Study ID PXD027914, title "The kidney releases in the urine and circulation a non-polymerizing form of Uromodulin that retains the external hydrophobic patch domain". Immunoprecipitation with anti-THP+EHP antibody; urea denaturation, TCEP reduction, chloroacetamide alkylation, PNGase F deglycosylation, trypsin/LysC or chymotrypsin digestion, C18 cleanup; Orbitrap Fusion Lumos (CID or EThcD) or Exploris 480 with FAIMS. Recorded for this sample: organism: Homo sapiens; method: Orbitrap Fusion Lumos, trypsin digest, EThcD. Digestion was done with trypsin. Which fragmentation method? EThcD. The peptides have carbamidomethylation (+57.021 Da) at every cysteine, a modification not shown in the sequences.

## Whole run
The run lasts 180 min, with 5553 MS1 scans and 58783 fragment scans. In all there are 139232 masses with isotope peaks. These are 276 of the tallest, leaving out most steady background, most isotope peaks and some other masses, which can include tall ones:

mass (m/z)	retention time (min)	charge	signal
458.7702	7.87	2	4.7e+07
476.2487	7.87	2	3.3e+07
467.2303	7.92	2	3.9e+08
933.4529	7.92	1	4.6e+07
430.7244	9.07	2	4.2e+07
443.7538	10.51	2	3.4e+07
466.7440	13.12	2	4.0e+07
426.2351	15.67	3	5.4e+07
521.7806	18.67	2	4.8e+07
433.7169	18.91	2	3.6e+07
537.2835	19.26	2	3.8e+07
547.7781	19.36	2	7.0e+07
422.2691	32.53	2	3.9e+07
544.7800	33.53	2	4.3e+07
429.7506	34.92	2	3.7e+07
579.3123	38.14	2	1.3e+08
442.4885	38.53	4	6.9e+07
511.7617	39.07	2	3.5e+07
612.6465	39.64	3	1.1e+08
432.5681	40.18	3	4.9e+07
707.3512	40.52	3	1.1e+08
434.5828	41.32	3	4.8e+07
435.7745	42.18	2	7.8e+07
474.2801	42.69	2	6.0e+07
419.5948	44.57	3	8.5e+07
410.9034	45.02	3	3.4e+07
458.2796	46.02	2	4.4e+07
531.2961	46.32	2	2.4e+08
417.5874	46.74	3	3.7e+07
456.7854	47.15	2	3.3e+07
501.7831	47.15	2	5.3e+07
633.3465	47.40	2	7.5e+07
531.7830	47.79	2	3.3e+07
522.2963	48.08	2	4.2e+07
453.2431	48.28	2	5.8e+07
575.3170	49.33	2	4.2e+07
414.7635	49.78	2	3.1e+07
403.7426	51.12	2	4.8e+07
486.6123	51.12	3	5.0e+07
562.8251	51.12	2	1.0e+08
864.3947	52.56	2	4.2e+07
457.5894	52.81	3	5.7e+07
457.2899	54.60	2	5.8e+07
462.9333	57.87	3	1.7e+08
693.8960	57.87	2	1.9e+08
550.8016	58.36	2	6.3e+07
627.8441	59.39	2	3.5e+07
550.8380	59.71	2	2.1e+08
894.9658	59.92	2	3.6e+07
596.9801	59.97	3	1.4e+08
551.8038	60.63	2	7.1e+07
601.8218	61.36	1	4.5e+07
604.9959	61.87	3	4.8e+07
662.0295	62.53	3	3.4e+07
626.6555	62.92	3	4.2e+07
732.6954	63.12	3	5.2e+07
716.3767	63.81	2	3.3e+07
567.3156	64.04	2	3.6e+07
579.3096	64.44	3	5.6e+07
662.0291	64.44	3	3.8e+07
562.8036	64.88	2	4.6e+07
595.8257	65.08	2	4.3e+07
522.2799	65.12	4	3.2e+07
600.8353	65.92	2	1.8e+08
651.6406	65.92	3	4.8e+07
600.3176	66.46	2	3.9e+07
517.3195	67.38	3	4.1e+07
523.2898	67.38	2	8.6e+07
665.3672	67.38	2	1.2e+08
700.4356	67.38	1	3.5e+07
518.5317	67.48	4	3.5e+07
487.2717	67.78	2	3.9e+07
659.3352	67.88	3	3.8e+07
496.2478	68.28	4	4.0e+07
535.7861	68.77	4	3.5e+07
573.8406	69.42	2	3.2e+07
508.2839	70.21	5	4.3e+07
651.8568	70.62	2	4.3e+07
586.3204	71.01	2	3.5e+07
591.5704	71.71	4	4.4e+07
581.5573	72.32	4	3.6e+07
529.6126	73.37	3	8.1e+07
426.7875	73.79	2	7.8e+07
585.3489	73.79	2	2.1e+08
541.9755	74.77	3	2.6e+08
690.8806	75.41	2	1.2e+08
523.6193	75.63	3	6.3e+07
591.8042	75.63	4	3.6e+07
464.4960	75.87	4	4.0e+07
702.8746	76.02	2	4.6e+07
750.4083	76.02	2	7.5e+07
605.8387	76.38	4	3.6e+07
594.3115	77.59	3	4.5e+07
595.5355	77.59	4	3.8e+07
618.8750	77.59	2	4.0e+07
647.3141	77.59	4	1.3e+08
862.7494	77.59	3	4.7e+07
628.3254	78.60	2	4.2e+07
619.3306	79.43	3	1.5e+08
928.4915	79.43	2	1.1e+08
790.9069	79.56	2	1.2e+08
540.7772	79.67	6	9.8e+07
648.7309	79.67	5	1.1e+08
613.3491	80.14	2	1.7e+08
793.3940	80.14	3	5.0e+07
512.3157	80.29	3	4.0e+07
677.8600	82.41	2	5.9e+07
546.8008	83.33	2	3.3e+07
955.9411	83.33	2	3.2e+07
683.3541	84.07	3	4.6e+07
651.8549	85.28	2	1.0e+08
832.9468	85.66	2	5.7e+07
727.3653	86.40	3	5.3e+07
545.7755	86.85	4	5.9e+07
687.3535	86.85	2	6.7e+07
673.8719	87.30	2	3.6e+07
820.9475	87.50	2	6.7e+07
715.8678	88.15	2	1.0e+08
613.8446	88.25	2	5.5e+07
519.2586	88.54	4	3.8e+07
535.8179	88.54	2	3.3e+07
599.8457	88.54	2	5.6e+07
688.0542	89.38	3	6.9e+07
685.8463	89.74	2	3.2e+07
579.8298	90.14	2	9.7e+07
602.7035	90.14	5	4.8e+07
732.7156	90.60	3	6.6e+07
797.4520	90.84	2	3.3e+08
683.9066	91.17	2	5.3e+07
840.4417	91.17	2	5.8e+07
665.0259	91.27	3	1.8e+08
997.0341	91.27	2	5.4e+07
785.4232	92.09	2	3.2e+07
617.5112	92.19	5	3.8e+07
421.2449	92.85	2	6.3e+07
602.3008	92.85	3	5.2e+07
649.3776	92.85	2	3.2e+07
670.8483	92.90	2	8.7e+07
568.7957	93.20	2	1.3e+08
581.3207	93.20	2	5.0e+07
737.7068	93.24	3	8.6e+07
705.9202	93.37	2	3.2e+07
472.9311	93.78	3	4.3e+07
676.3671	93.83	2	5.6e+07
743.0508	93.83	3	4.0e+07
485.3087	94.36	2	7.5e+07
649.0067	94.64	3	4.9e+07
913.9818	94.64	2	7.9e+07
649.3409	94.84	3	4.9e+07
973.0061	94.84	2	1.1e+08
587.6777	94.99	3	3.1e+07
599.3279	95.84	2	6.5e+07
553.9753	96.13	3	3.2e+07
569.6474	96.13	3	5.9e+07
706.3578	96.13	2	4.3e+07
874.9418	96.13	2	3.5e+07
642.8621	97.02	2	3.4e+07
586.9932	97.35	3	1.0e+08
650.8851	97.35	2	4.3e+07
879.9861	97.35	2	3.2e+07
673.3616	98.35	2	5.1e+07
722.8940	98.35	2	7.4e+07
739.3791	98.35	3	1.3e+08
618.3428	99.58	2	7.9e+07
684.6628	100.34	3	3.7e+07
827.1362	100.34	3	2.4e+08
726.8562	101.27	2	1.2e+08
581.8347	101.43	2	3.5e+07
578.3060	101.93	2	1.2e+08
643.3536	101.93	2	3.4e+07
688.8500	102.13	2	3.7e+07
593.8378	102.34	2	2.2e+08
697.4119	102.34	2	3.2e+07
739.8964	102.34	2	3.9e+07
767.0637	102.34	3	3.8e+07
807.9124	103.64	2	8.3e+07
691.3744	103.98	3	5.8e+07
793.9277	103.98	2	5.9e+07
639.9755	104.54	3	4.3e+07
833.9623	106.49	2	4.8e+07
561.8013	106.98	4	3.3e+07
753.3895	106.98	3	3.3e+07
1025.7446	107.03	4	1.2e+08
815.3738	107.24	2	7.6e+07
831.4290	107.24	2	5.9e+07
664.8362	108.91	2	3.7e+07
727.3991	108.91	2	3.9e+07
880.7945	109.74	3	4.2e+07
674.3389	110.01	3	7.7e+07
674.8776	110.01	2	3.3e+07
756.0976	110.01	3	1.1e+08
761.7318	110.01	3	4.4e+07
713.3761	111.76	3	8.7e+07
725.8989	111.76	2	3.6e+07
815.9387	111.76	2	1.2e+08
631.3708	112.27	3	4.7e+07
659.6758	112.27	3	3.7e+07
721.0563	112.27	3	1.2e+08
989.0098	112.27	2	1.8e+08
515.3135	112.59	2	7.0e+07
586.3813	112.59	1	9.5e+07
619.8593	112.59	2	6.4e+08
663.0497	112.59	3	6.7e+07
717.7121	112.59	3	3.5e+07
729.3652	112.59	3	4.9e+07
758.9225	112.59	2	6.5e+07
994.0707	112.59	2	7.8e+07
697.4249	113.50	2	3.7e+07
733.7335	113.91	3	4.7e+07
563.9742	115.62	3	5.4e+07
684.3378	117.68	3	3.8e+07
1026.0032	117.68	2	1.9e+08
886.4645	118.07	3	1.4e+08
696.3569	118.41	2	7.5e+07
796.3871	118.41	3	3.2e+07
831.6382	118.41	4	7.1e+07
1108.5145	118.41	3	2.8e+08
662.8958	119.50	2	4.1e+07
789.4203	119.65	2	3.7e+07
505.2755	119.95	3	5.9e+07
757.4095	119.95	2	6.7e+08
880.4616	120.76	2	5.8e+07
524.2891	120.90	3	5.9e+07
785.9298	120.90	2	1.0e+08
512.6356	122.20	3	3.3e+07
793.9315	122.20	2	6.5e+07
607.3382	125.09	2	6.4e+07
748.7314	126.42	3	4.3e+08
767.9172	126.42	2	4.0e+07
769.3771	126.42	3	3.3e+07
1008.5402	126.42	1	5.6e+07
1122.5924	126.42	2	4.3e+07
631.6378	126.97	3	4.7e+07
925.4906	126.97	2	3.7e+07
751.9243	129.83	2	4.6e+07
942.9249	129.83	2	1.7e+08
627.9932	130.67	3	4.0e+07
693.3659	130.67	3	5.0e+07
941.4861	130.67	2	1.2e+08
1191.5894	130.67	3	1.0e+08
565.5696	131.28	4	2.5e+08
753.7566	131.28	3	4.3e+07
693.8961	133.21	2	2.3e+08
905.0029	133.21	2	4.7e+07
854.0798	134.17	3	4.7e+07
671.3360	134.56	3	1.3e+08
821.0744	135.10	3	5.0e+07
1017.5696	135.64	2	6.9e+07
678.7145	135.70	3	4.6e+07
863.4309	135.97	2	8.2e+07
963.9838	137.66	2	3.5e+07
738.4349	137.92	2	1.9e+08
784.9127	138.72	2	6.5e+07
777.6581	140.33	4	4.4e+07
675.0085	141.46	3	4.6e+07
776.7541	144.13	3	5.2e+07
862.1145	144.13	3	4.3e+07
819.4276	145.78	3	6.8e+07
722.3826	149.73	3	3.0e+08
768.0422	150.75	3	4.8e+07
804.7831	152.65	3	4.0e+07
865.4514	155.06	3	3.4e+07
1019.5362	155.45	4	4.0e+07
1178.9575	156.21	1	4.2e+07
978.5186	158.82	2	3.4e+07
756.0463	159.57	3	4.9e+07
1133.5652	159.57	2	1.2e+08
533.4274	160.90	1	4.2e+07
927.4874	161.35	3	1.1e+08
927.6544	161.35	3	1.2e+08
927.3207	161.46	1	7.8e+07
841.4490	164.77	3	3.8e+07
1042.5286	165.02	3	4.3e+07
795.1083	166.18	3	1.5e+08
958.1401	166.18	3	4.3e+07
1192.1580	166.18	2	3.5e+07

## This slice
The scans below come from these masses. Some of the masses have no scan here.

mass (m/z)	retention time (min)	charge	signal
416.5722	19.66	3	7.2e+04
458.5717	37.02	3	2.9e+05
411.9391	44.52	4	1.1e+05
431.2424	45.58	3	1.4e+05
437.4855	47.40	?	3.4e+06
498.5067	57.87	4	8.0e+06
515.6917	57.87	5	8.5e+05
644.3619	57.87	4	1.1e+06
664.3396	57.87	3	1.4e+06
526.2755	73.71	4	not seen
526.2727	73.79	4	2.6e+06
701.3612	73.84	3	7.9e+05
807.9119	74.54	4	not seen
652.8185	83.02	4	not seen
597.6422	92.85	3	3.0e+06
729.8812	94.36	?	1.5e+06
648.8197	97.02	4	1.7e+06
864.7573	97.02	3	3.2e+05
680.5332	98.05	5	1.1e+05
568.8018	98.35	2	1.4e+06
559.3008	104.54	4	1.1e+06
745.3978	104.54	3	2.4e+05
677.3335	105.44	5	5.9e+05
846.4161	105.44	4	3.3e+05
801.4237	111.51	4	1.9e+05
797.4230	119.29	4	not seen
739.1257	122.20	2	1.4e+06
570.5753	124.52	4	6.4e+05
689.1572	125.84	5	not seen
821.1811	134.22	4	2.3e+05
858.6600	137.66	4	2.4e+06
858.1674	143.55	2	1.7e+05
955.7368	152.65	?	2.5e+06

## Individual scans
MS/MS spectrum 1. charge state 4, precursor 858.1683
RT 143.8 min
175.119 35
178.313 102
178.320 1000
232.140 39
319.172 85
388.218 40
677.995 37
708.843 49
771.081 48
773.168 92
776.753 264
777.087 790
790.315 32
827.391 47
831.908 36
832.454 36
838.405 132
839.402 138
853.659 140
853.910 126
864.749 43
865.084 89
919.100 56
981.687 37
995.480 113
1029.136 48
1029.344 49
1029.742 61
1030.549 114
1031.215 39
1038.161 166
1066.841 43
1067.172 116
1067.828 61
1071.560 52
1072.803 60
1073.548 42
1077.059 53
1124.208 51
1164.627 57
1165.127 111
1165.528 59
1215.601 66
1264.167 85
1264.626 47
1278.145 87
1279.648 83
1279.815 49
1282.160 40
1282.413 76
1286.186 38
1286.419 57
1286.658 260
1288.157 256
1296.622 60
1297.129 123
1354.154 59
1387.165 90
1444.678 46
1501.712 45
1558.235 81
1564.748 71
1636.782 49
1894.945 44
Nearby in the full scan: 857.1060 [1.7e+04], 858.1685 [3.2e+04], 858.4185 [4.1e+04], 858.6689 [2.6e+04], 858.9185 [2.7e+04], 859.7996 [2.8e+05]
Top candidate: VAEAHAENYYDKQVPWYALETLYDLQSGR - 80%; alternatively something unlisted - 20%
Interpreted peaks: 175.119 (y1), 232.140 (y2), 319.172 (y3), 838.405 (y7), 1894.945 (z16), 1296.622 (b22²⁺), 864.749 (b22³⁺), 919.100 (b23³⁺), 1066.841 (b27³⁺), 388.218 (c4), 839.402 (c8), 1165.528 (c10), 1564.748 (c26²⁺), 1636.782 (c28²⁺), 1279.648 (z11+H), 853.659 (prec-H2O⁴⁺), 853.910 (prec-NH3⁴⁺), 865.084 (b22³⁺ M+1), 1067.172 (b27³⁺ M+1), 1297.129 (b22²⁺ M+1)

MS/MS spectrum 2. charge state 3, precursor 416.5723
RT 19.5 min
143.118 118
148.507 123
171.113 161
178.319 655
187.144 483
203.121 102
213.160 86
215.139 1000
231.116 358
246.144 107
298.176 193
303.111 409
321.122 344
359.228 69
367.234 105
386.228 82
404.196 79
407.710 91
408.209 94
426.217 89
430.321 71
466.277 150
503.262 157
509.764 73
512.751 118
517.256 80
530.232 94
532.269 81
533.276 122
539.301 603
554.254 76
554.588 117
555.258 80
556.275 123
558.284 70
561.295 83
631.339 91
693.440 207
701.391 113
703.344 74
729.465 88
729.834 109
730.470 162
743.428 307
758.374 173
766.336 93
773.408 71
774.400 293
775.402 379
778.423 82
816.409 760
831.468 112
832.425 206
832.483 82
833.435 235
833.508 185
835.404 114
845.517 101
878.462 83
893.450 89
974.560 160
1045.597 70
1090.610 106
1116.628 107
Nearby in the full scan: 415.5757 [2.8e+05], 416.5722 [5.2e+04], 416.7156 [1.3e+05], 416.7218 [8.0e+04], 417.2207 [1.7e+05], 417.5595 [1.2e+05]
Top candidate: AVLLAAHHYPR - 40%; alternatively AVLIAAHHYPR - 40%; alternatively something unlisted - 20%
The I/L forms fit the peaks equally well.
Interpreted peaks under the best match: 426.217 (y7²⁺), 539.301 (y9²⁺), 556.275 (z4), 835.404 (z7), 171.113 (b2), 693.440 (c7), 1090.610 (c10), 143.118 (a2)

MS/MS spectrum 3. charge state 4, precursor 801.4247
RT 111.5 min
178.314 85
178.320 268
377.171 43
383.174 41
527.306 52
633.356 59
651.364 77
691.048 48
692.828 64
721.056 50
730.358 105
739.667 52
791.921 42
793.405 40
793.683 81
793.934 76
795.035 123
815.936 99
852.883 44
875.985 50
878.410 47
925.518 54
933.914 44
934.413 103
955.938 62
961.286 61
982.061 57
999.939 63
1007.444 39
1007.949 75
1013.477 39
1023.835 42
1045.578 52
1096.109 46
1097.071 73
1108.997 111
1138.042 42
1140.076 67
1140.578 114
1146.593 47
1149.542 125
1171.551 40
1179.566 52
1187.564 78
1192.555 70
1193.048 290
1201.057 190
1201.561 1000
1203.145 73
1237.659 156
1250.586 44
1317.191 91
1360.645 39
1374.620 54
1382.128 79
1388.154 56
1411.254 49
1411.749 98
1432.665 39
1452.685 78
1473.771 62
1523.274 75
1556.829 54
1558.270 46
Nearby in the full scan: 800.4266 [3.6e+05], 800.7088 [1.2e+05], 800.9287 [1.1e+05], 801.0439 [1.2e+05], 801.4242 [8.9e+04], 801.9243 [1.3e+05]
Top candidate: FM[+15.9949]ALAYQANAELPKPYPRPSLQIDPVTR - 90%
Interpreted peaks: 925.518 (z8), 633.356 (z11²⁺), 875.985 (z15²⁺), 1045.578 (z18²⁺), 721.056 (z19³⁺), 1237.659 (z22²⁺), 1411.254 (z25²⁺), 383.174 (c3), 730.358 (c6), 1140.076 (c20²⁺), 1317.191 (c23²⁺), 1523.274 (c27²⁺), 1140.578 (c20²⁺ M+1), 1411.749 (z25²⁺ M+1)

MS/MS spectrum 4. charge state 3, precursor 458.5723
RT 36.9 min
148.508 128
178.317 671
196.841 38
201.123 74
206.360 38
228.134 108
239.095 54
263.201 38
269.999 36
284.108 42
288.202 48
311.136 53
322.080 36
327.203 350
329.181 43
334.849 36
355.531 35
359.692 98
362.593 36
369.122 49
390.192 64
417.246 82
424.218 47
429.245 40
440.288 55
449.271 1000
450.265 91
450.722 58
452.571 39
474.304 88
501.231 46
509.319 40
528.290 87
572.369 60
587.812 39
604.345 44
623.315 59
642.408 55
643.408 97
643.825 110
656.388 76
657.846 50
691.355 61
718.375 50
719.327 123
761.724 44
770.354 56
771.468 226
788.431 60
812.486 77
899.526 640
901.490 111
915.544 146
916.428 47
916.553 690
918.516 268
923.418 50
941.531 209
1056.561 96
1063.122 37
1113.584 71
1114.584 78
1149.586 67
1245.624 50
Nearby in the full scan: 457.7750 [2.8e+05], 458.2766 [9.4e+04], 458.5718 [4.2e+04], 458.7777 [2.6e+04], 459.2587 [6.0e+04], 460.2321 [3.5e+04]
Top candidate: AHLLGFREDGMK - 90%
Interpreted peaks: 719.327 (z6), 923.418 (z8), 1149.586 (z10), 643.825 (z11²⁺), 509.319 (c5), 656.388 (c6), 812.486 (c7), 941.531 (c8), 1056.561 (c9), 1113.584 (c10), 452.571 (prec-H2O³⁺), 1114.584 (c10 M+1)

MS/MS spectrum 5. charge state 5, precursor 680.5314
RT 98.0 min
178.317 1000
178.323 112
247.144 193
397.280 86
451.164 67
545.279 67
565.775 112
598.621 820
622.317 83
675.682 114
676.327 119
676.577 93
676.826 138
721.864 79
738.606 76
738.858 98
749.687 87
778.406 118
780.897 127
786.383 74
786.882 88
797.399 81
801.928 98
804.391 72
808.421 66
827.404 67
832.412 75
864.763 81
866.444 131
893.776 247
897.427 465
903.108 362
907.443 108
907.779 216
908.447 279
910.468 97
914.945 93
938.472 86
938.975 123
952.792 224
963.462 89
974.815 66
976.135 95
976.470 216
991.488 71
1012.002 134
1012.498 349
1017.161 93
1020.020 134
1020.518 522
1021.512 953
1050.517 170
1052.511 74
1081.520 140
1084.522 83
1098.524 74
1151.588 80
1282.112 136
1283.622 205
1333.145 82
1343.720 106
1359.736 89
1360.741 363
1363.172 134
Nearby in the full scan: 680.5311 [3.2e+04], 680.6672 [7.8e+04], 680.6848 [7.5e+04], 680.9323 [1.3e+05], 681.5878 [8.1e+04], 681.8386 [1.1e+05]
Top candidate: SM[+15.9949]VEWHGIPYYHVPVNPQDKEPAFAEVSR - 90%
Interpreted peaks: 545.279 (z5), 786.383 (z14²⁺), 1017.161 (z26³⁺), 963.462 (b16²⁺), 914.945 (c15²⁺), 1084.522 (c18²⁺), 804.391 (c20³⁺), 976.135 (c25³⁺), 897.427 (b15-H2O²⁺), 786.882 (z14²⁺ M+1), 976.470 (c25³⁺ M+1)

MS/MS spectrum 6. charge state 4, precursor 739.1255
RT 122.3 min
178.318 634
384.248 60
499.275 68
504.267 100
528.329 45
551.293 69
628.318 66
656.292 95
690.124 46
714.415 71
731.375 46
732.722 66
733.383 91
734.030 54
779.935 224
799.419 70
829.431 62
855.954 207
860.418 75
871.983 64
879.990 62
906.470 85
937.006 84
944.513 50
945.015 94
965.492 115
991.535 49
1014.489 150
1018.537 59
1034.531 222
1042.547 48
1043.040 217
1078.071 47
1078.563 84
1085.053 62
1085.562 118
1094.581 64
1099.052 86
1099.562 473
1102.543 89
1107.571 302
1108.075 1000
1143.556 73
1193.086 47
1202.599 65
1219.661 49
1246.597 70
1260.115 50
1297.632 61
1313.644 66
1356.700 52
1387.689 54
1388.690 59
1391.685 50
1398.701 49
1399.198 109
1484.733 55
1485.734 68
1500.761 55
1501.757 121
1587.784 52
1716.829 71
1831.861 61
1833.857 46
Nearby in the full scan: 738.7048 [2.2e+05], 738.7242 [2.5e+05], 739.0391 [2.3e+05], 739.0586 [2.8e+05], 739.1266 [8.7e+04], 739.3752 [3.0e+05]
Top candidate: RYVDYVGSWGPMILGHSHPDVLEAVR - 90%
Interpreted peaks: 1399.198 (y25²⁺), 829.431 (z15²⁺), 906.470 (z17²⁺), 1202.599 (z22²⁺), 1260.115 (z23²⁺), 551.293 (c4), 1143.556 (c9), 1297.632 (c11), 1313.644 (c23²⁺), 1398.701 (c25²⁺), 1018.537 (y9-NH3), 1107.571 (z10+H)

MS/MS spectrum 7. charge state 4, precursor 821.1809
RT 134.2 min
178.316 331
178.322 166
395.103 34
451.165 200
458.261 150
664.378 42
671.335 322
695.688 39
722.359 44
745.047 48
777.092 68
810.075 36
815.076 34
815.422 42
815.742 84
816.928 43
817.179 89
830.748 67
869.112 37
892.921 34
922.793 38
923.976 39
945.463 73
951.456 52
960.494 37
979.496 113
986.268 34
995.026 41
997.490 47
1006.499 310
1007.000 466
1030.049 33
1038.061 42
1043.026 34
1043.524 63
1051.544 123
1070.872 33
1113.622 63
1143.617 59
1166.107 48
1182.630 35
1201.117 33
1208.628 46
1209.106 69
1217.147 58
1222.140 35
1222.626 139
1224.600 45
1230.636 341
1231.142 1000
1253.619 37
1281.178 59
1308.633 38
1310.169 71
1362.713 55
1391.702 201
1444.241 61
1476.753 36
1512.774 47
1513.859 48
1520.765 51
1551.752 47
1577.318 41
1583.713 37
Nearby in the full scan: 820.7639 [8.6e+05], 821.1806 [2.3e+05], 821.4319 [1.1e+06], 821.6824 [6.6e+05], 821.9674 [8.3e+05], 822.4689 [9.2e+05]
Top candidate: LQHYYQFQVVLKPNPDNFQELYLGSLK - 99%
Interpreted peaks: 1038.061 (y18²⁺), 664.378 (z6), 923.976 (z16²⁺), 1030.049 (z18²⁺), 1143.617 (z20²⁺), 1217.147 (z21²⁺), 1281.178 (z22²⁺), 1362.713 (z23²⁺), 1444.241 (z24²⁺), 1512.774 (z25²⁺), 1043.026 (b17²⁺), 695.688 (b17³⁺), 722.359 (c5), 997.490 (c7), 1051.544 (c17²⁺), 1253.619 (c20²⁺), 1310.169 (c21²⁺), 1391.702 (c22²⁺), 1476.753 (c24²⁺), 816.928 (prec-NH3⁴⁺), 817.179 (prec-NH3⁴⁺ M+1), 1043.524 (b17²⁺ M+1)

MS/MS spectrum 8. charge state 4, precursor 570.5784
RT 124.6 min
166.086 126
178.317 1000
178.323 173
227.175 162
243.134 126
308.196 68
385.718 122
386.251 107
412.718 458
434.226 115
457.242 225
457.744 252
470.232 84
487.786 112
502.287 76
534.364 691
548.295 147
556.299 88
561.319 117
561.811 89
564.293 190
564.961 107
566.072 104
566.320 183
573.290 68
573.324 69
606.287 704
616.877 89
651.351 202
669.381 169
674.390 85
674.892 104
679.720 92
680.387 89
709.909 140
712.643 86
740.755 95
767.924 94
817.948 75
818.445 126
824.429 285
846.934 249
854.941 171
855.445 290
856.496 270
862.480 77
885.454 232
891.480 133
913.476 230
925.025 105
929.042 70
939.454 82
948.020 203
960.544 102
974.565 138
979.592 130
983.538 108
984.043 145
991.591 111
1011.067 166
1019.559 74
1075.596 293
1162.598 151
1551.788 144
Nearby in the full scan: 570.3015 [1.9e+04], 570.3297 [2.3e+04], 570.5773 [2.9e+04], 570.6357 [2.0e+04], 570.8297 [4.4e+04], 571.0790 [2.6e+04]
Top candidate: LETAHLIALRPDADTFLAAIK - 90%
Interpreted peaks: 679.720 (y19³⁺), 386.251 (z4), 862.480 (z8), 651.351 (z12²⁺), 856.496 (z16²⁺), 925.025 (z17²⁺), 960.544 (z18²⁺), 1011.067 (z19²⁺), 243.134 (b2), 979.592 (c9), 616.877 (c11²⁺), 674.390 (c12²⁺), 709.909 (c13²⁺), 817.948 (c15²⁺), 891.480 (c16²⁺), 948.020 (c17²⁺), 983.538 (c18²⁺), 1075.596 (c20²⁺), 566.072 (prec-H2O⁴⁺), 566.320 (prec-NH3⁴⁺), 674.892 (c12²⁺ M+1), 818.445 (c15²⁺ M+1), 984.043 (c18²⁺ M+1)

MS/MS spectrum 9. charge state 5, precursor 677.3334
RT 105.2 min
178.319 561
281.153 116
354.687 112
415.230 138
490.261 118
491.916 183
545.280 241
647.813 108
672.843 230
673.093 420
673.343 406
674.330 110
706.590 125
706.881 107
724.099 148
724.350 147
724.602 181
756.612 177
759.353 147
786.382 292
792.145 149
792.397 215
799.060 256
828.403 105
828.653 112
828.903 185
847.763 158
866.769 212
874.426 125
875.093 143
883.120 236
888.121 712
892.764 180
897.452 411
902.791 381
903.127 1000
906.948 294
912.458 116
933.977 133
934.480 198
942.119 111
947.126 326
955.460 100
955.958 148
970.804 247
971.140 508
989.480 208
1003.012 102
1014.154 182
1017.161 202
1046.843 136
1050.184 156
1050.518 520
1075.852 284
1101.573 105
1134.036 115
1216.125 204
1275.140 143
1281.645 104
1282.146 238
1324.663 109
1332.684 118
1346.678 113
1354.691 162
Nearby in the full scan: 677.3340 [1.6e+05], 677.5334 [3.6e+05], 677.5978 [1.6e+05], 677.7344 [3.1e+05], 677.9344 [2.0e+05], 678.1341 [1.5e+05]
Against scan 5, the neutral mass is about 15.99 Da lighter. The peaks in common include that scan's z5, z14²⁺ and z26³⁺. Shifted by that mass, divided by the ion's charge: scan 5's b16²⁺ to 955.460, c15²⁺ to 906.948, c20³⁺ to 799.060, c25³⁺ to 970.804.
Top candidate: SMVEWHGIPYYHVPVNPQDKEPAFAEVSR - 90%
Interpreted peaks: 490.261 (y4), 281.153 (y5²⁺), 354.687 (y6²⁺), 491.916 (y13³⁺), 545.280 (z5), 989.480 (z9), 786.382 (z14²⁺), 933.977 (z17²⁺), 1017.161 (z26³⁺), 1050.184 (z27³⁺), 955.460 (b16²⁺), 759.353 (c12²⁺), 906.948 (c15²⁺), 1134.036 (c19²⁺), 799.060 (c20³⁺), 874.426 (c22³⁺), 947.126 (c24³⁺), 970.804 (c25³⁺), 1046.843 (c27³⁺), 1075.852 (c28³⁺), 934.480 (z17²⁺ M+1), 955.958 (b16²⁺ M+1), 971.140 (c25³⁺ M+1), 1050.518 (z27³⁺ M+1)

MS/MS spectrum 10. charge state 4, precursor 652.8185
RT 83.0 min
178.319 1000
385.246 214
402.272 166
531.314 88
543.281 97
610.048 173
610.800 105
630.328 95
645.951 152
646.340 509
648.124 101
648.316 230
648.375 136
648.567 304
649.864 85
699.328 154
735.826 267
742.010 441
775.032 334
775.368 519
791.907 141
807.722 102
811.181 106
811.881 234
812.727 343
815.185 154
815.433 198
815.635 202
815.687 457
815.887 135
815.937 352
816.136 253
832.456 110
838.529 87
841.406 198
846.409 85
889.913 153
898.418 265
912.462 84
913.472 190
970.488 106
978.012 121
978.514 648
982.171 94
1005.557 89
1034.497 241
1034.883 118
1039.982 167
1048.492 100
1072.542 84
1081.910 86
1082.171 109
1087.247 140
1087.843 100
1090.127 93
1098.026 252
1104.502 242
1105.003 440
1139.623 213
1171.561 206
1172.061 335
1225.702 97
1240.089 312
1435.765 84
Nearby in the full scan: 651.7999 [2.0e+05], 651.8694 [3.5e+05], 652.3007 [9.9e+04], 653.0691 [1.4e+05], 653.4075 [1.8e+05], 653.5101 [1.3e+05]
Top candidate: ATLVEFPGLGHAPQM[+15.9949]EEPEQFHK - 99%
Interpreted peaks: 742.010 (y19³⁺), 775.032 (y20³⁺), 812.727 (y21³⁺), 846.409 (y22³⁺), 543.281 (z4), 898.418 (z7), 735.826 (z12²⁺), 1039.982 (z18²⁺), 1104.502 (z19²⁺), 385.246 (b4), 815.433 (b8), 402.272 (c4), 531.314 (c5), 832.456 (c8), 1139.623 (c11), 1435.765 (c14), 791.907 (c15²⁺), 1098.026 (c20²⁺), 1171.561 (c21²⁺), 1240.089 (c22²⁺), 648.316 (prec-H2O⁴⁺), 648.567 (prec-NH3⁴⁺), 775.368 (y20³⁺ M+1), 1105.003 (z19²⁺ M+1), 1172.061 (c21²⁺ M+1)

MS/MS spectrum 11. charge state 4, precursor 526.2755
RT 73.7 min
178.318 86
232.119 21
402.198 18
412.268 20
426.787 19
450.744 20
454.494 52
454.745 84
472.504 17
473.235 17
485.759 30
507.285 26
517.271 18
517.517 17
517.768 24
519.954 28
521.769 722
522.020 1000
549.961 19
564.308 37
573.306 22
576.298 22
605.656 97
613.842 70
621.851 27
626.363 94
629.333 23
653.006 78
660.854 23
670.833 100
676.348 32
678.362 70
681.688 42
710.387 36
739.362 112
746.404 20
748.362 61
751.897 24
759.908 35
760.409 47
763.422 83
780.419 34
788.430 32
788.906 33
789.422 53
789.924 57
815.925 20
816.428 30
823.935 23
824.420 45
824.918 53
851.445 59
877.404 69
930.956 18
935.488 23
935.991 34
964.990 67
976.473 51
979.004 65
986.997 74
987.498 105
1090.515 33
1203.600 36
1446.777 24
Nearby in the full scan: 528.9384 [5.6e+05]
Top candidate: ESAPAQFEVNLHHVADPIK - 90%
Interpreted peaks: 621.851 (y11²⁺), 759.908 (y13²⁺), 823.935 (y14²⁺), 573.306 (y15³⁺), 605.656 (y16³⁺), 454.494 (y16⁴⁺), 629.333 (y17³⁺), 626.363 (z6), 763.422 (z7), 450.744 (z8²⁺), 507.285 (z9²⁺), 564.308 (z10²⁺), 613.842 (z11²⁺), 678.362 (z12²⁺), 751.897 (z13²⁺), 815.925 (z14²⁺), 851.445 (z15²⁺), 935.488 (z17²⁺), 979.004 (z18²⁺), 653.006 (z18³⁺), 402.198 (c4), 473.235 (c5), 748.362 (c7), 877.404 (c8), 976.473 (c9), 1090.515 (c10), 1203.600 (c11), 670.833 (c12²⁺), 739.362 (c13²⁺), 824.420 (c15²⁺), 521.769 (prec-H2O⁴⁺), 522.020 (prec-NH3⁴⁺), 454.745 (y16⁴⁺ M+1), 760.409 (y13²⁺ M+1), 816.428 (z14²⁺ M+1), 824.918 (c15²⁺ M+1), 935.991 (z17²⁺ M+1)

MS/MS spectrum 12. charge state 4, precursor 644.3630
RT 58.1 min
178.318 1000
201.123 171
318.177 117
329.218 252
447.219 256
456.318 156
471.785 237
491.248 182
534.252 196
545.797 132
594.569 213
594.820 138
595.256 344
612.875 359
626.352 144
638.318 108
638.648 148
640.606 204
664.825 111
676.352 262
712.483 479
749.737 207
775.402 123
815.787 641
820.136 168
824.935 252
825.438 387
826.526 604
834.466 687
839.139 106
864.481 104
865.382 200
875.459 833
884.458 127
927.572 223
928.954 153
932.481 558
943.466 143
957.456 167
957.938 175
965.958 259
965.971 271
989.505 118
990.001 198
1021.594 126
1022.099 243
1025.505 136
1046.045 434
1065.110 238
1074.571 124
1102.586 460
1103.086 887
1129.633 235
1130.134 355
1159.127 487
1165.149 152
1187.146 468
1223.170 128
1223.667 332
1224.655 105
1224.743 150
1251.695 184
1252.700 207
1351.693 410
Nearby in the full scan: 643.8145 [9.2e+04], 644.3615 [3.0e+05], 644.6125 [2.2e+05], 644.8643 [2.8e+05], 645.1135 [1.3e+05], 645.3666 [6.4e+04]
Top candidate: GKDESRPPQPIETPVTNNIILKK - 99%
Interpreted peaks: 712.483 (z6), 826.526 (z7), 927.572 (z8), 1224.743 (z11), 612.875 (z11²⁺), 1021.594 (z18²⁺), 1065.110 (z19²⁺), 1129.633 (z20²⁺), 1187.146 (z21²⁺), 834.466 (z22³⁺), 318.177 (c3), 447.219 (c4), 534.252 (c5), 884.458 (c8), 1351.693 (c12), 676.352 (c12²⁺), 775.402 (c14²⁺), 824.935 (c15²⁺), 875.459 (c16²⁺), 932.481 (c17²⁺), 989.505 (c18²⁺), 1046.045 (c19²⁺), 1102.586 (c20²⁺), 1159.127 (c21²⁺), 1223.170 (c22²⁺), 815.787 (c22³⁺), 201.123 (int(VT)), 825.438 (c15²⁺ M+1), 990.001 (c18²⁺ M+1), 1022.099 (z18²⁺ M+1), 1103.086 (c20²⁺ M+1), 1130.134 (z20²⁺ M+1), 1223.667 (c22²⁺ M+1)

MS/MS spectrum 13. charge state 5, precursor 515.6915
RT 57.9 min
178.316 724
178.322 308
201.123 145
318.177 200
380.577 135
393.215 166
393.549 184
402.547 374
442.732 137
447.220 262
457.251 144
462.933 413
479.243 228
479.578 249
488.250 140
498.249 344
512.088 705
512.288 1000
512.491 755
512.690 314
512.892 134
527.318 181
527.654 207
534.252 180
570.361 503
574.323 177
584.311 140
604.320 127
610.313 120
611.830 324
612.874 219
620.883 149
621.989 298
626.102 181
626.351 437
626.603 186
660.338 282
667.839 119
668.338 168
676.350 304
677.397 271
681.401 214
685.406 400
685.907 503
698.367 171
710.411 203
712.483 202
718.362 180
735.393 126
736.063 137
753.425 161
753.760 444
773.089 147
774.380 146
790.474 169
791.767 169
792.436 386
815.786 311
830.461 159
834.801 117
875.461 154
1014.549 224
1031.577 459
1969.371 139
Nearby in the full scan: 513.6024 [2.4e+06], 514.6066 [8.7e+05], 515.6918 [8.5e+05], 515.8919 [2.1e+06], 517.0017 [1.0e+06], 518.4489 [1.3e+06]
Same neutral mass as scan 12, in a different charge state and at about the same time. The peaks in common include that scan's c3, c4, c5, c12²⁺, c16²⁺, c22³⁺, z6 and z11²⁺.
Top candidate: GKDESRPPQPIETPVTNNIILKK - 99%
Interpreted peaks: 570.361 (y10²⁺), 380.577 (y10³⁺), 620.883 (y11²⁺), 685.406 (y12²⁺), 790.474 (y14²⁺), 527.318 (y14³⁺), 712.483 (z6), 612.874 (z11²⁺), 677.397 (z12²⁺), 681.401 (z18³⁺), 710.411 (z19³⁺), 753.425 (z20³⁺), 791.767 (z21³⁺), 498.249 (b9²⁺), 402.547 (b11³⁺), 667.839 (b12²⁺), 718.362 (b13²⁺), 479.243 (b13³⁺), 318.177 (c3), 447.220 (c4), 534.252 (c5), 442.732 (c8²⁺), 611.830 (c11²⁺), 676.350 (c12²⁺), 875.461 (c16²⁺), 621.989 (c17³⁺), 735.393 (c20³⁺), 773.089 (c21³⁺), 815.786 (c22³⁺), 512.088 (prec-H2O⁵⁺), 512.288 (prec-NH3⁵⁺), 201.123 (int(VT)), 479.578 (b13³⁺ M+1), 512.491 (prec-NH3⁵⁺ M+1), 512.690 (prec-NH3⁵⁺ M+2), 512.892 (prec-NH3⁵⁺ M+3), 527.654 (y14³⁺ M+1), 668.338 (b12²⁺ M+1), 685.907 (y12²⁺ M+1)

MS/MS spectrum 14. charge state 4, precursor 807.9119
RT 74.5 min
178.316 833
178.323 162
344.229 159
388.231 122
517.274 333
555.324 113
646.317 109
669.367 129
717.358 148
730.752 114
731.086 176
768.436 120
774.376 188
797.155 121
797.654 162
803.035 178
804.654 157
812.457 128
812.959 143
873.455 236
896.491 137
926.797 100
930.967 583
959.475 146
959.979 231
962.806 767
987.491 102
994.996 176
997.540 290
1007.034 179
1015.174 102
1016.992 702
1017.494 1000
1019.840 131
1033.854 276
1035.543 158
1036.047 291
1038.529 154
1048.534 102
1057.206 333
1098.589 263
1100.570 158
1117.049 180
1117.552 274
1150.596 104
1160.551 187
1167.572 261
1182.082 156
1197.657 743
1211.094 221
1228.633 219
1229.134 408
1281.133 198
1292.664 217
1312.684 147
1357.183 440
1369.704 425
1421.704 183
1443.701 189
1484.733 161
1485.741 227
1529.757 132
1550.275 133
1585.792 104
Top candidate: VGLGNPNVQTTVDGDKVTVTGEVASQEEKEK - 99%
Interpreted peaks: 717.358 (y13²⁺), 388.231 (z3), 517.274 (z4), 646.317 (z5), 774.376 (z6), 1160.551 (z10), 873.455 (z16²⁺), 930.967 (z17²⁺), 959.475 (z18²⁺), 1016.992 (z19²⁺), 1117.049 (z21²⁺), 1167.572 (z22²⁺), 1281.133 (z24²⁺), 1443.701 (z27²⁺), 962.806 (z27³⁺), 344.229 (c4), 555.324 (c6), 669.367 (c7), 768.436 (c8), 896.491 (c9), 997.540 (c10), 1098.589 (c11), 1197.657 (c12), 1312.684 (c13), 1369.704 (c14), 1484.733 (c15), 1007.034 (c20²⁺), 1035.543 (c21²⁺), 1228.633 (c25²⁺), 1292.664 (c26²⁺), 1357.183 (c27²⁺), 1421.704 (c28²⁺), 1485.741 (c29²⁺), 1550.275 (c30²⁺), 1033.854 (c30³⁺), 959.979 (z18²⁺ M+1), 1017.494 (z19²⁺ M+1), 1036.047 (c21²⁺ M+1), 1117.552 (z21²⁺ M+1), 1229.134 (c25²⁺ M+1)

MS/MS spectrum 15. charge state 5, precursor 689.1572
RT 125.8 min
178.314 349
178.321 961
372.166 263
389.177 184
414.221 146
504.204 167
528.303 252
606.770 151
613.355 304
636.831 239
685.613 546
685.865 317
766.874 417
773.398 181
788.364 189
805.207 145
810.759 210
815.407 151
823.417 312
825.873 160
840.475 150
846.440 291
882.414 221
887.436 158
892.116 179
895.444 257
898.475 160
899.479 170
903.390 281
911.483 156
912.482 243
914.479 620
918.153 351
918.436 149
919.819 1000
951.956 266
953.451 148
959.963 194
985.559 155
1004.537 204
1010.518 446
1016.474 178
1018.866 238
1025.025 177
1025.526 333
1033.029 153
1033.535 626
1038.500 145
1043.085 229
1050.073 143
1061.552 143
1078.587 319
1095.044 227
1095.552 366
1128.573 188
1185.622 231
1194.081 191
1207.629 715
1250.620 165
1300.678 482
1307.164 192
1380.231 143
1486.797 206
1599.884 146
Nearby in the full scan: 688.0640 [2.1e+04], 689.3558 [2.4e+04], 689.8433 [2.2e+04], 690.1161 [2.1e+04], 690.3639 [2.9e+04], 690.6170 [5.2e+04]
Top candidate: NEQDAGRDTAHFGPHLAALGLKLDELLEGPTR - 99%
Interpreted peaks: 414.221 (z4), 898.475 (z8), 840.475 (z16²⁺), 1018.866 (z29³⁺), 1061.552 (z30³⁺), 389.177 (c3), 504.204 (c4), 788.364 (c7), 903.390 (c8), 606.770 (c11²⁺), 825.873 (c15²⁺), 882.414 (c16²⁺), 953.451 (c18²⁺), 1038.500 (c20²⁺), 1095.044 (c21²⁺), 810.759 (c23³⁺), 892.116 (c25³⁺), 1010.518 (c28³⁺), 1095.552 (c31³⁺), 899.479 (z8+H)

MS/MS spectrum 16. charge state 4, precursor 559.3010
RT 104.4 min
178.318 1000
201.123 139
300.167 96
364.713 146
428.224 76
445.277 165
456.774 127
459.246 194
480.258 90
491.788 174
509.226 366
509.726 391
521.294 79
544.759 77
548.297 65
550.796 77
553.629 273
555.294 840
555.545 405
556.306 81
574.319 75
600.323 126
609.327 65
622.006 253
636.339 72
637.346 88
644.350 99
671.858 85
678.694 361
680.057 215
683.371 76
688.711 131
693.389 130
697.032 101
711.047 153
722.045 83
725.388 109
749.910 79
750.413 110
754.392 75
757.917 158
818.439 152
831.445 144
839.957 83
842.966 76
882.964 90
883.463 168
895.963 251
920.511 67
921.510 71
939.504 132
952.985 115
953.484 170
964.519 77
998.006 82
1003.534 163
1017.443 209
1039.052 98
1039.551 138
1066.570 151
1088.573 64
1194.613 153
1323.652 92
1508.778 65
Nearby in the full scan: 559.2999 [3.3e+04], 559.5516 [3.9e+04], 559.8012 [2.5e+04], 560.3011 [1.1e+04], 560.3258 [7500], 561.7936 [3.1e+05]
Top candidate: SLINEYRATEEAIKELQAR - 99%
Interpreted peaks: 644.350 (y11²⁺), 757.917 (y13²⁺), 678.694 (y17³⁺), 600.323 (z5), 364.713 (z6²⁺), 456.774 (z8²⁺), 521.294 (z9²⁺), 636.339 (z11²⁺), 671.858 (z12²⁺), 749.910 (z13²⁺), 831.445 (z14²⁺), 895.963 (z15²⁺), 952.985 (z16²⁺), 711.047 (z18³⁺), 201.123 (b2), 445.277 (c4), 574.319 (c5), 964.519 (c8), 1194.613 (c10), 1323.652 (c11), 754.392 (c13²⁺), 818.439 (c14²⁺), 882.964 (c15²⁺), 939.504 (c16²⁺), 1003.534 (c17²⁺), 1039.052 (c18²⁺), 750.413 (z13²⁺ M+1), 883.463 (c15²⁺ M+1), 953.484 (z16²⁺ M+1), 1039.551 (c18²⁺ M+1)

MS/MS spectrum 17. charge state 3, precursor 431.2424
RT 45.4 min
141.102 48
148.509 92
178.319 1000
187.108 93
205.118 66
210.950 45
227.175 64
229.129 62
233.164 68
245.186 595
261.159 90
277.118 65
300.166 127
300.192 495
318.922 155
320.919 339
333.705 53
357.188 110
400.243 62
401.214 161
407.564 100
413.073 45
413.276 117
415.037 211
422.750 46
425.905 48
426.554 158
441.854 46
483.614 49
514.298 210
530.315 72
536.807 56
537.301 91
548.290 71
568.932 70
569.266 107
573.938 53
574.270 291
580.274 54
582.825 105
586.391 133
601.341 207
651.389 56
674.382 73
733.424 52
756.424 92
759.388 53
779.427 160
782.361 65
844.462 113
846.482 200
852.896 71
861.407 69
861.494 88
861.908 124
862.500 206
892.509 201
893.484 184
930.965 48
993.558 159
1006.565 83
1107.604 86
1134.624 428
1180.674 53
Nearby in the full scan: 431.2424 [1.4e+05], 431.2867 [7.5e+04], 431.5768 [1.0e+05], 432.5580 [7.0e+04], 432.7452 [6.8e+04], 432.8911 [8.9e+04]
Top candidate: APNTLEIHLQR - 99%
Interpreted peaks: 333.705 (y5²⁺), 407.564 (y10³⁺), 400.243 (z3), 537.301 (z4), 779.427 (z6), 892.509 (z7), 993.558 (z8), 1107.604 (z9), 300.166 (c3), 401.214 (c4), 514.298 (c5), 756.424 (c7), 893.484 (c8), 1006.565 (c9), 1134.624 (c10), 651.389 (z5+H), 141.102 (a2)

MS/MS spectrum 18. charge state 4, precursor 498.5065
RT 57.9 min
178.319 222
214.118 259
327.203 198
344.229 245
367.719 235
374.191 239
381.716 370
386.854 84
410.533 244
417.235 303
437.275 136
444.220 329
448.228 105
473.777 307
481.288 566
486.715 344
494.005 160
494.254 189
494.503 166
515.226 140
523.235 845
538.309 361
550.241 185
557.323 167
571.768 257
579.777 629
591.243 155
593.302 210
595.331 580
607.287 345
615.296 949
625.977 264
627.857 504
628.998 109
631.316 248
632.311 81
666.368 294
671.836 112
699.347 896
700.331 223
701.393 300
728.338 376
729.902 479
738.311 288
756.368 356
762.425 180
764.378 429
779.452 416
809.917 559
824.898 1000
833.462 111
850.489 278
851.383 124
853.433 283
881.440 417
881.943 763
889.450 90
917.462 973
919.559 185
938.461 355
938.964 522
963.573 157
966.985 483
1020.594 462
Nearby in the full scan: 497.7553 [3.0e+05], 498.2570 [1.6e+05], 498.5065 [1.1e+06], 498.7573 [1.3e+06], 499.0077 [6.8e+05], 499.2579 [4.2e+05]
Top candidate: VNLHGGAIALGHPFGCSGAR - 99%
Interpreted peaks: 550.241 (y5), 851.383 (y8), 523.235 (y10²⁺), 579.777 (y11²⁺), 386.854 (y11³⁺), 615.296 (y12²⁺), 410.533 (y12³⁺), 671.836 (y13²⁺), 448.228 (y13³⁺), 764.378 (y16²⁺), 889.450 (y18²⁺), 593.302 (y18³⁺), 631.316 (y19³⁺), 374.191 (z4), 591.243 (z6), 738.311 (z7), 486.715 (z9²⁺), 515.226 (z10²⁺), 571.768 (z11²⁺), 607.287 (z12²⁺), 699.347 (z14²⁺), 756.368 (z16²⁺), 824.898 (z17²⁺), 881.440 (z18²⁺), 938.461 (z19²⁺), 625.977 (z19³⁺), 214.118 (b2), 327.203 (b3), 762.425 (b8), 381.716 (b8²⁺), 833.462 (b9), 417.235 (b9²⁺), 473.777 (b10²⁺), 344.229 (c3), 481.288 (c4), 538.309 (c5), 595.331 (c6), 666.368 (c7), 779.452 (c8), 850.489 (c9), 963.573 (c10), 1020.594 (c11), 627.857 (c13²⁺), 701.393 (c14²⁺), 729.902 (c15²⁺), 809.917 (c16²⁺), 853.433 (c17²⁺), 881.943 (c18²⁺), 917.462 (c19²⁺), 632.311 (b7-NH3), 494.005 (prec-H2O⁴⁺), 494.254 (prec-NH3⁴⁺), 494.503 (prec-NH3⁴⁺ M+1), 938.964 (z19²⁺ M+1)

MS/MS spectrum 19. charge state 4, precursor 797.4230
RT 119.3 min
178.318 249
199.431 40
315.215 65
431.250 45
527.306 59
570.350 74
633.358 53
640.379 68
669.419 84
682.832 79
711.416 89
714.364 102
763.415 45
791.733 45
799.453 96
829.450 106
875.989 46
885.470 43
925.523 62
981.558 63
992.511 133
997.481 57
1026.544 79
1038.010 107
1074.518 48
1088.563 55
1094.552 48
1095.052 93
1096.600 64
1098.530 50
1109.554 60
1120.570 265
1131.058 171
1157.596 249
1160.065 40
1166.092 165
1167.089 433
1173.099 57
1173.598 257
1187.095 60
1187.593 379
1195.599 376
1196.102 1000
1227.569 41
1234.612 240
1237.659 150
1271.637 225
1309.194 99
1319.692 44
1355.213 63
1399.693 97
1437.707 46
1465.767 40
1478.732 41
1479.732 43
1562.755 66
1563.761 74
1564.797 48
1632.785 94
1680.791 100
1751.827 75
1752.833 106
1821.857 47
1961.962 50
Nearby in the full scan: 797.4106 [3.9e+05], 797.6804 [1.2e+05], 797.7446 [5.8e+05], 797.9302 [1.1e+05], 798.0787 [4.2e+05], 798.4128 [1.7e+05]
Relative to scan 3, this peptide measures about 16.01 Da lighter. Shared peaks include that scan's z8, z11²⁺, z15²⁺ and z22²⁺. Moved by the same mass, divided by the ion's charge: scan 3's c6 to 714.364, c23²⁺ to 1309.194.
Top candidate: FMALAYQANAELPKPYPRPSLQIDPVTR - 90%
Interpreted peaks: 925.523 (z8), 633.358 (z11²⁺), 763.415 (z13²⁺), 875.989 (z15²⁺), 1237.659 (z22²⁺), 714.364 (c6), 1098.530 (c10), 1227.569 (c11), 1437.707 (c13), 1088.563 (c19²⁺), 1309.194 (c23²⁺), 1564.797 (c14-H)

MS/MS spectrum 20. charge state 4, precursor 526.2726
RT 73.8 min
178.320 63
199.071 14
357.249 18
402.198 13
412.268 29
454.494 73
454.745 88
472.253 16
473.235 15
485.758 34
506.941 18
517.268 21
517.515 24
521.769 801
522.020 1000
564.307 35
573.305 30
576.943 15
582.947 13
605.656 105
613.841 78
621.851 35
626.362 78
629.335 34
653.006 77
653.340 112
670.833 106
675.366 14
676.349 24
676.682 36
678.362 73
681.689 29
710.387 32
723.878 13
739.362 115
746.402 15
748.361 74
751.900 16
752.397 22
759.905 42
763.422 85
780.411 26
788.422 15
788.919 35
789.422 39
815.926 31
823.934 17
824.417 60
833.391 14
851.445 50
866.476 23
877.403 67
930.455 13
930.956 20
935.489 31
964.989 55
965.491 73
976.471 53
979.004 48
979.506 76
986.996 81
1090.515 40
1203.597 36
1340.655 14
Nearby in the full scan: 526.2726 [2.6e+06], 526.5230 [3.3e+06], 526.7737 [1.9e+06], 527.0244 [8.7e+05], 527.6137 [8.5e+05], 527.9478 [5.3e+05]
Same precursor as scan 11 and at about the same time. The peaks in common include scan 11's z11²⁺, z12²⁺, z13²⁺, z14²⁺, z15²⁺, z17²⁺, z18²⁺ and z18³⁺.
Top candidate: ESAPAQFEVNLHHVADPIK - 99%
Interpreted peaks: 357.249 (y3), 621.851 (y11²⁺), 759.905 (y13²⁺), 506.941 (y13³⁺), 823.934 (y14²⁺), 573.305 (y15³⁺), 605.656 (y16³⁺), 454.494 (y16⁴⁺), 629.335 (y17³⁺), 472.253 (y17⁴⁺), 626.362 (z6), 763.422 (z7), 564.307 (z10²⁺), 613.841 (z11²⁺), 678.362 (z12²⁺), 751.900 (z13²⁺), 815.926 (z14²⁺), 851.445 (z15²⁺), 935.489 (z17²⁺), 979.004 (z18²⁺), 653.006 (z18³⁺), 402.198 (c4), 473.235 (c5), 748.361 (c7), 877.403 (c8), 976.471 (c9), 1090.515 (c10), 1203.597 (c11), 1340.655 (c12), 670.833 (c12²⁺), 739.362 (c13²⁺), 824.417 (c15²⁺), 930.455 (c17²⁺), 199.071 (b2-H2O), 521.769 (prec-H2O⁴⁺), 522.020 (prec-NH3⁴⁺), 454.745 (y16⁴⁺ M+1), 653.340 (z18³⁺ M+1), 752.397 (z13²⁺ M+1), 930.956 (c17²⁺ M+1), 979.506 (z18²⁺ M+1)

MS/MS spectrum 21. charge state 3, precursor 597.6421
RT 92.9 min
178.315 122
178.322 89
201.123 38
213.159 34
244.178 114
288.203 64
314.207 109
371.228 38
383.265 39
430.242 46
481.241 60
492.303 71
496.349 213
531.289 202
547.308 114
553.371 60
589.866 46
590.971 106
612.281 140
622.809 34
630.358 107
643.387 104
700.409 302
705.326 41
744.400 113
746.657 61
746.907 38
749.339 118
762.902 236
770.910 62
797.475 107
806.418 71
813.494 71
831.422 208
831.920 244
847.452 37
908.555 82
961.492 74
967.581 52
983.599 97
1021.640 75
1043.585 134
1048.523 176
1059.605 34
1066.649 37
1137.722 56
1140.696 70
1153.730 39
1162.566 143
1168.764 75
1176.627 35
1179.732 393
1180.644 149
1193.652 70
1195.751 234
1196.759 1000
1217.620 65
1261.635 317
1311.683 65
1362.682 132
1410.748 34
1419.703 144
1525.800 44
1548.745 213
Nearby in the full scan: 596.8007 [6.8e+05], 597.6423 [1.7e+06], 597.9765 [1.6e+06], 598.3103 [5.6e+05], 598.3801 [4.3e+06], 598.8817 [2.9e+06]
Top candidate: YSNVMHIVSNVTGELK - 99%
Interpreted peaks: 547.308 (y5), 847.452 (y8), 1059.605 (y10), 770.910 (y14²⁺), 244.178 (z2), 430.242 (z4), 531.289 (z5), 630.358 (z6), 744.400 (z7), 1043.585 (z10), 1180.644 (z11), 1311.683 (z12), 1410.748 (z13), 762.902 (z14²⁺), 806.418 (z15²⁺), 622.809 (b11²⁺), 481.241 (c4), 612.281 (c5), 749.339 (c6), 961.492 (c8), 1048.523 (c9), 1162.566 (c10), 1261.635 (c11), 1362.682 (c12), 1419.703 (c13), 1548.745 (c14), 371.228 (y3-H2O), 1525.800 (z14+H), 201.123 (int(VT))
Likely interfering peptide: IVVALGGNALLR [z=2] - 213.159 (b2), 288.203 (y2), 383.265 (b4), 496.349 (b5), 553.371 (b6), 643.387 (y6), 700.409 (y7), 813.494 (y8), 908.555 (b10), 983.599 (y10), 1021.640 (b11)

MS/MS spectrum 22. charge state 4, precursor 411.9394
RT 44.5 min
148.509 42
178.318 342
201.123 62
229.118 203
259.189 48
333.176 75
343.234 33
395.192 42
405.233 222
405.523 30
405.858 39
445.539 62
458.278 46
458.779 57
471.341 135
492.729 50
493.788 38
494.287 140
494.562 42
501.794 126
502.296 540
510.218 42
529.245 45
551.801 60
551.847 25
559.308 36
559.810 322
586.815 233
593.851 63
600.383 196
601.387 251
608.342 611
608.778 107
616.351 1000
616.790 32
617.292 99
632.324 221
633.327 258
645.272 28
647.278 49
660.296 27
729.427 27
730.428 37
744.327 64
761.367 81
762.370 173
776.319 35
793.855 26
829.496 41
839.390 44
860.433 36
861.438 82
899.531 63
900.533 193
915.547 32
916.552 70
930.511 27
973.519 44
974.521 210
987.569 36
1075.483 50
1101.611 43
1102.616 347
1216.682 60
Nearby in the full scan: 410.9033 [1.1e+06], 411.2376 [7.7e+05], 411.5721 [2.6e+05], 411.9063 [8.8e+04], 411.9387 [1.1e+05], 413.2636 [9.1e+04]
Top candidate: no reliable match

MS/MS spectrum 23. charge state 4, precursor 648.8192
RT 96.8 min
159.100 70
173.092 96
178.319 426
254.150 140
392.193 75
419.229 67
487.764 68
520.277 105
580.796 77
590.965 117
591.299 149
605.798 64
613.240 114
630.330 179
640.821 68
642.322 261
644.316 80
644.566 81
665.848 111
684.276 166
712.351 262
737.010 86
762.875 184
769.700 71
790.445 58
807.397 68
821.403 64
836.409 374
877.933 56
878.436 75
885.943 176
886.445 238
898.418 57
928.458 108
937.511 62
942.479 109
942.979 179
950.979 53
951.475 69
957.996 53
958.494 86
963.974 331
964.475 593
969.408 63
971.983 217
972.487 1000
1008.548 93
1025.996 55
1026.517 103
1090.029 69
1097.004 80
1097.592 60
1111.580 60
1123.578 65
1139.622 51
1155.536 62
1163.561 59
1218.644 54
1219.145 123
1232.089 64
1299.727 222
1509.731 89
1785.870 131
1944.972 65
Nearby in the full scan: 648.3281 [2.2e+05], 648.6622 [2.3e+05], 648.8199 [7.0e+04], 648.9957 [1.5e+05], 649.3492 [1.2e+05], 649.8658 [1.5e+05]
Compared with scan 10, the neutral mass is about 16.00 Da lighter. The peaks in common include that scan's c11 and z7. Moved by the same mass, divided by the ion's charge: that scan's c20²⁺ to 1090.029, c21²⁺ to 1163.561, c22²⁺ to 1232.089, y20³⁺ to 769.700, y21³⁺ to 807.397.
Top candidate: ATLVEFPGLGHAPQMEEPEQFHK - 90%
Interpreted peaks: 769.700 (y20³⁺), 807.397 (y21³⁺), 605.798 (y21⁴⁺), 898.418 (z7), 173.092 (b2), 1139.622 (c11), 1025.996 (c19²⁺), 1090.029 (c20²⁺), 1163.561 (c21²⁺), 1232.089 (c22²⁺), 644.316 (prec-H2O⁴⁺), 644.566 (prec-NH3⁴⁺)

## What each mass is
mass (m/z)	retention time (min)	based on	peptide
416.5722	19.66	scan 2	AVLLAAHHYPR (only a guess)
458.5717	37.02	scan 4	AHLLGFREDGMK
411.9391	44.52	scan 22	unknown
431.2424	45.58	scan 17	APNTLEIHLQR
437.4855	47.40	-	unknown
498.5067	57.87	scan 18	VNLHGGAIALGHPFGCSGAR
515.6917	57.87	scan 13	GKDESRPPQPIETPVTNNIILKK
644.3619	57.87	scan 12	GKDESRPPQPIETPVTNNIILKK
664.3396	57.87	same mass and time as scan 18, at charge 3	VNLHGGAIALGHPFGCSGAR
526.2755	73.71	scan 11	ESAPAQFEVNLHHVADPIK
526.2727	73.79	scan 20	ESAPAQFEVNLHHVADPIK
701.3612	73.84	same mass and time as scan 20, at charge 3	ESAPAQFEVNLHHVADPIK
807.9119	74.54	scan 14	VGLGNPNVQTTVDGDKVTVTGEVASQEEKEK
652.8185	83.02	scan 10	ATLVEFPGLGHAPQM[+15.9949]EEPEQFHK
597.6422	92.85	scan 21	YSNVMHIVSNVTGELK
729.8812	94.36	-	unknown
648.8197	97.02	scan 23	ATLVEFPGLGHAPQMEEPEQFHK
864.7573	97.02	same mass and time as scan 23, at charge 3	ATLVEFPGLGHAPQMEEPEQFHK
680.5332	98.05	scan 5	SM[+15.9949]VEWHGIPYYHVPVNPQDKEPAFAEVSR
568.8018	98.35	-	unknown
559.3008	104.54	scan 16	SLINEYRATEEAIKELQAR
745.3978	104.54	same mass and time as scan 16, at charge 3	SLINEYRATEEAIKELQAR
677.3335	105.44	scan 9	SMVEWHGIPYYHVPVNPQDKEPAFAEVSR
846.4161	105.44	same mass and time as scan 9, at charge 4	SMVEWHGIPYYHVPVNPQDKEPAFAEVSR
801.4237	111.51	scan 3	FM[+15.9949]ALAYQANAELPKPYPRPSLQIDPVTR
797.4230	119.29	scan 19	FMALAYQANAELPKPYPRPSLQIDPVTR
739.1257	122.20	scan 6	RYVDYVGSWGPMILGHSHPDVLEAVR
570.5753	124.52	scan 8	LETAHLIALRPDADTFLAAIK
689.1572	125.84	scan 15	NEQDAGRDTAHFGPHLAALGLKLDELLEGPTR
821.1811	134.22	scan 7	LQHYYQFQVVLKPNPDNFQELYLGSLK
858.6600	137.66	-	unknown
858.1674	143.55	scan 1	VAEAHAENYYDKQVPWYALETLYDLQSGR (uncertain)
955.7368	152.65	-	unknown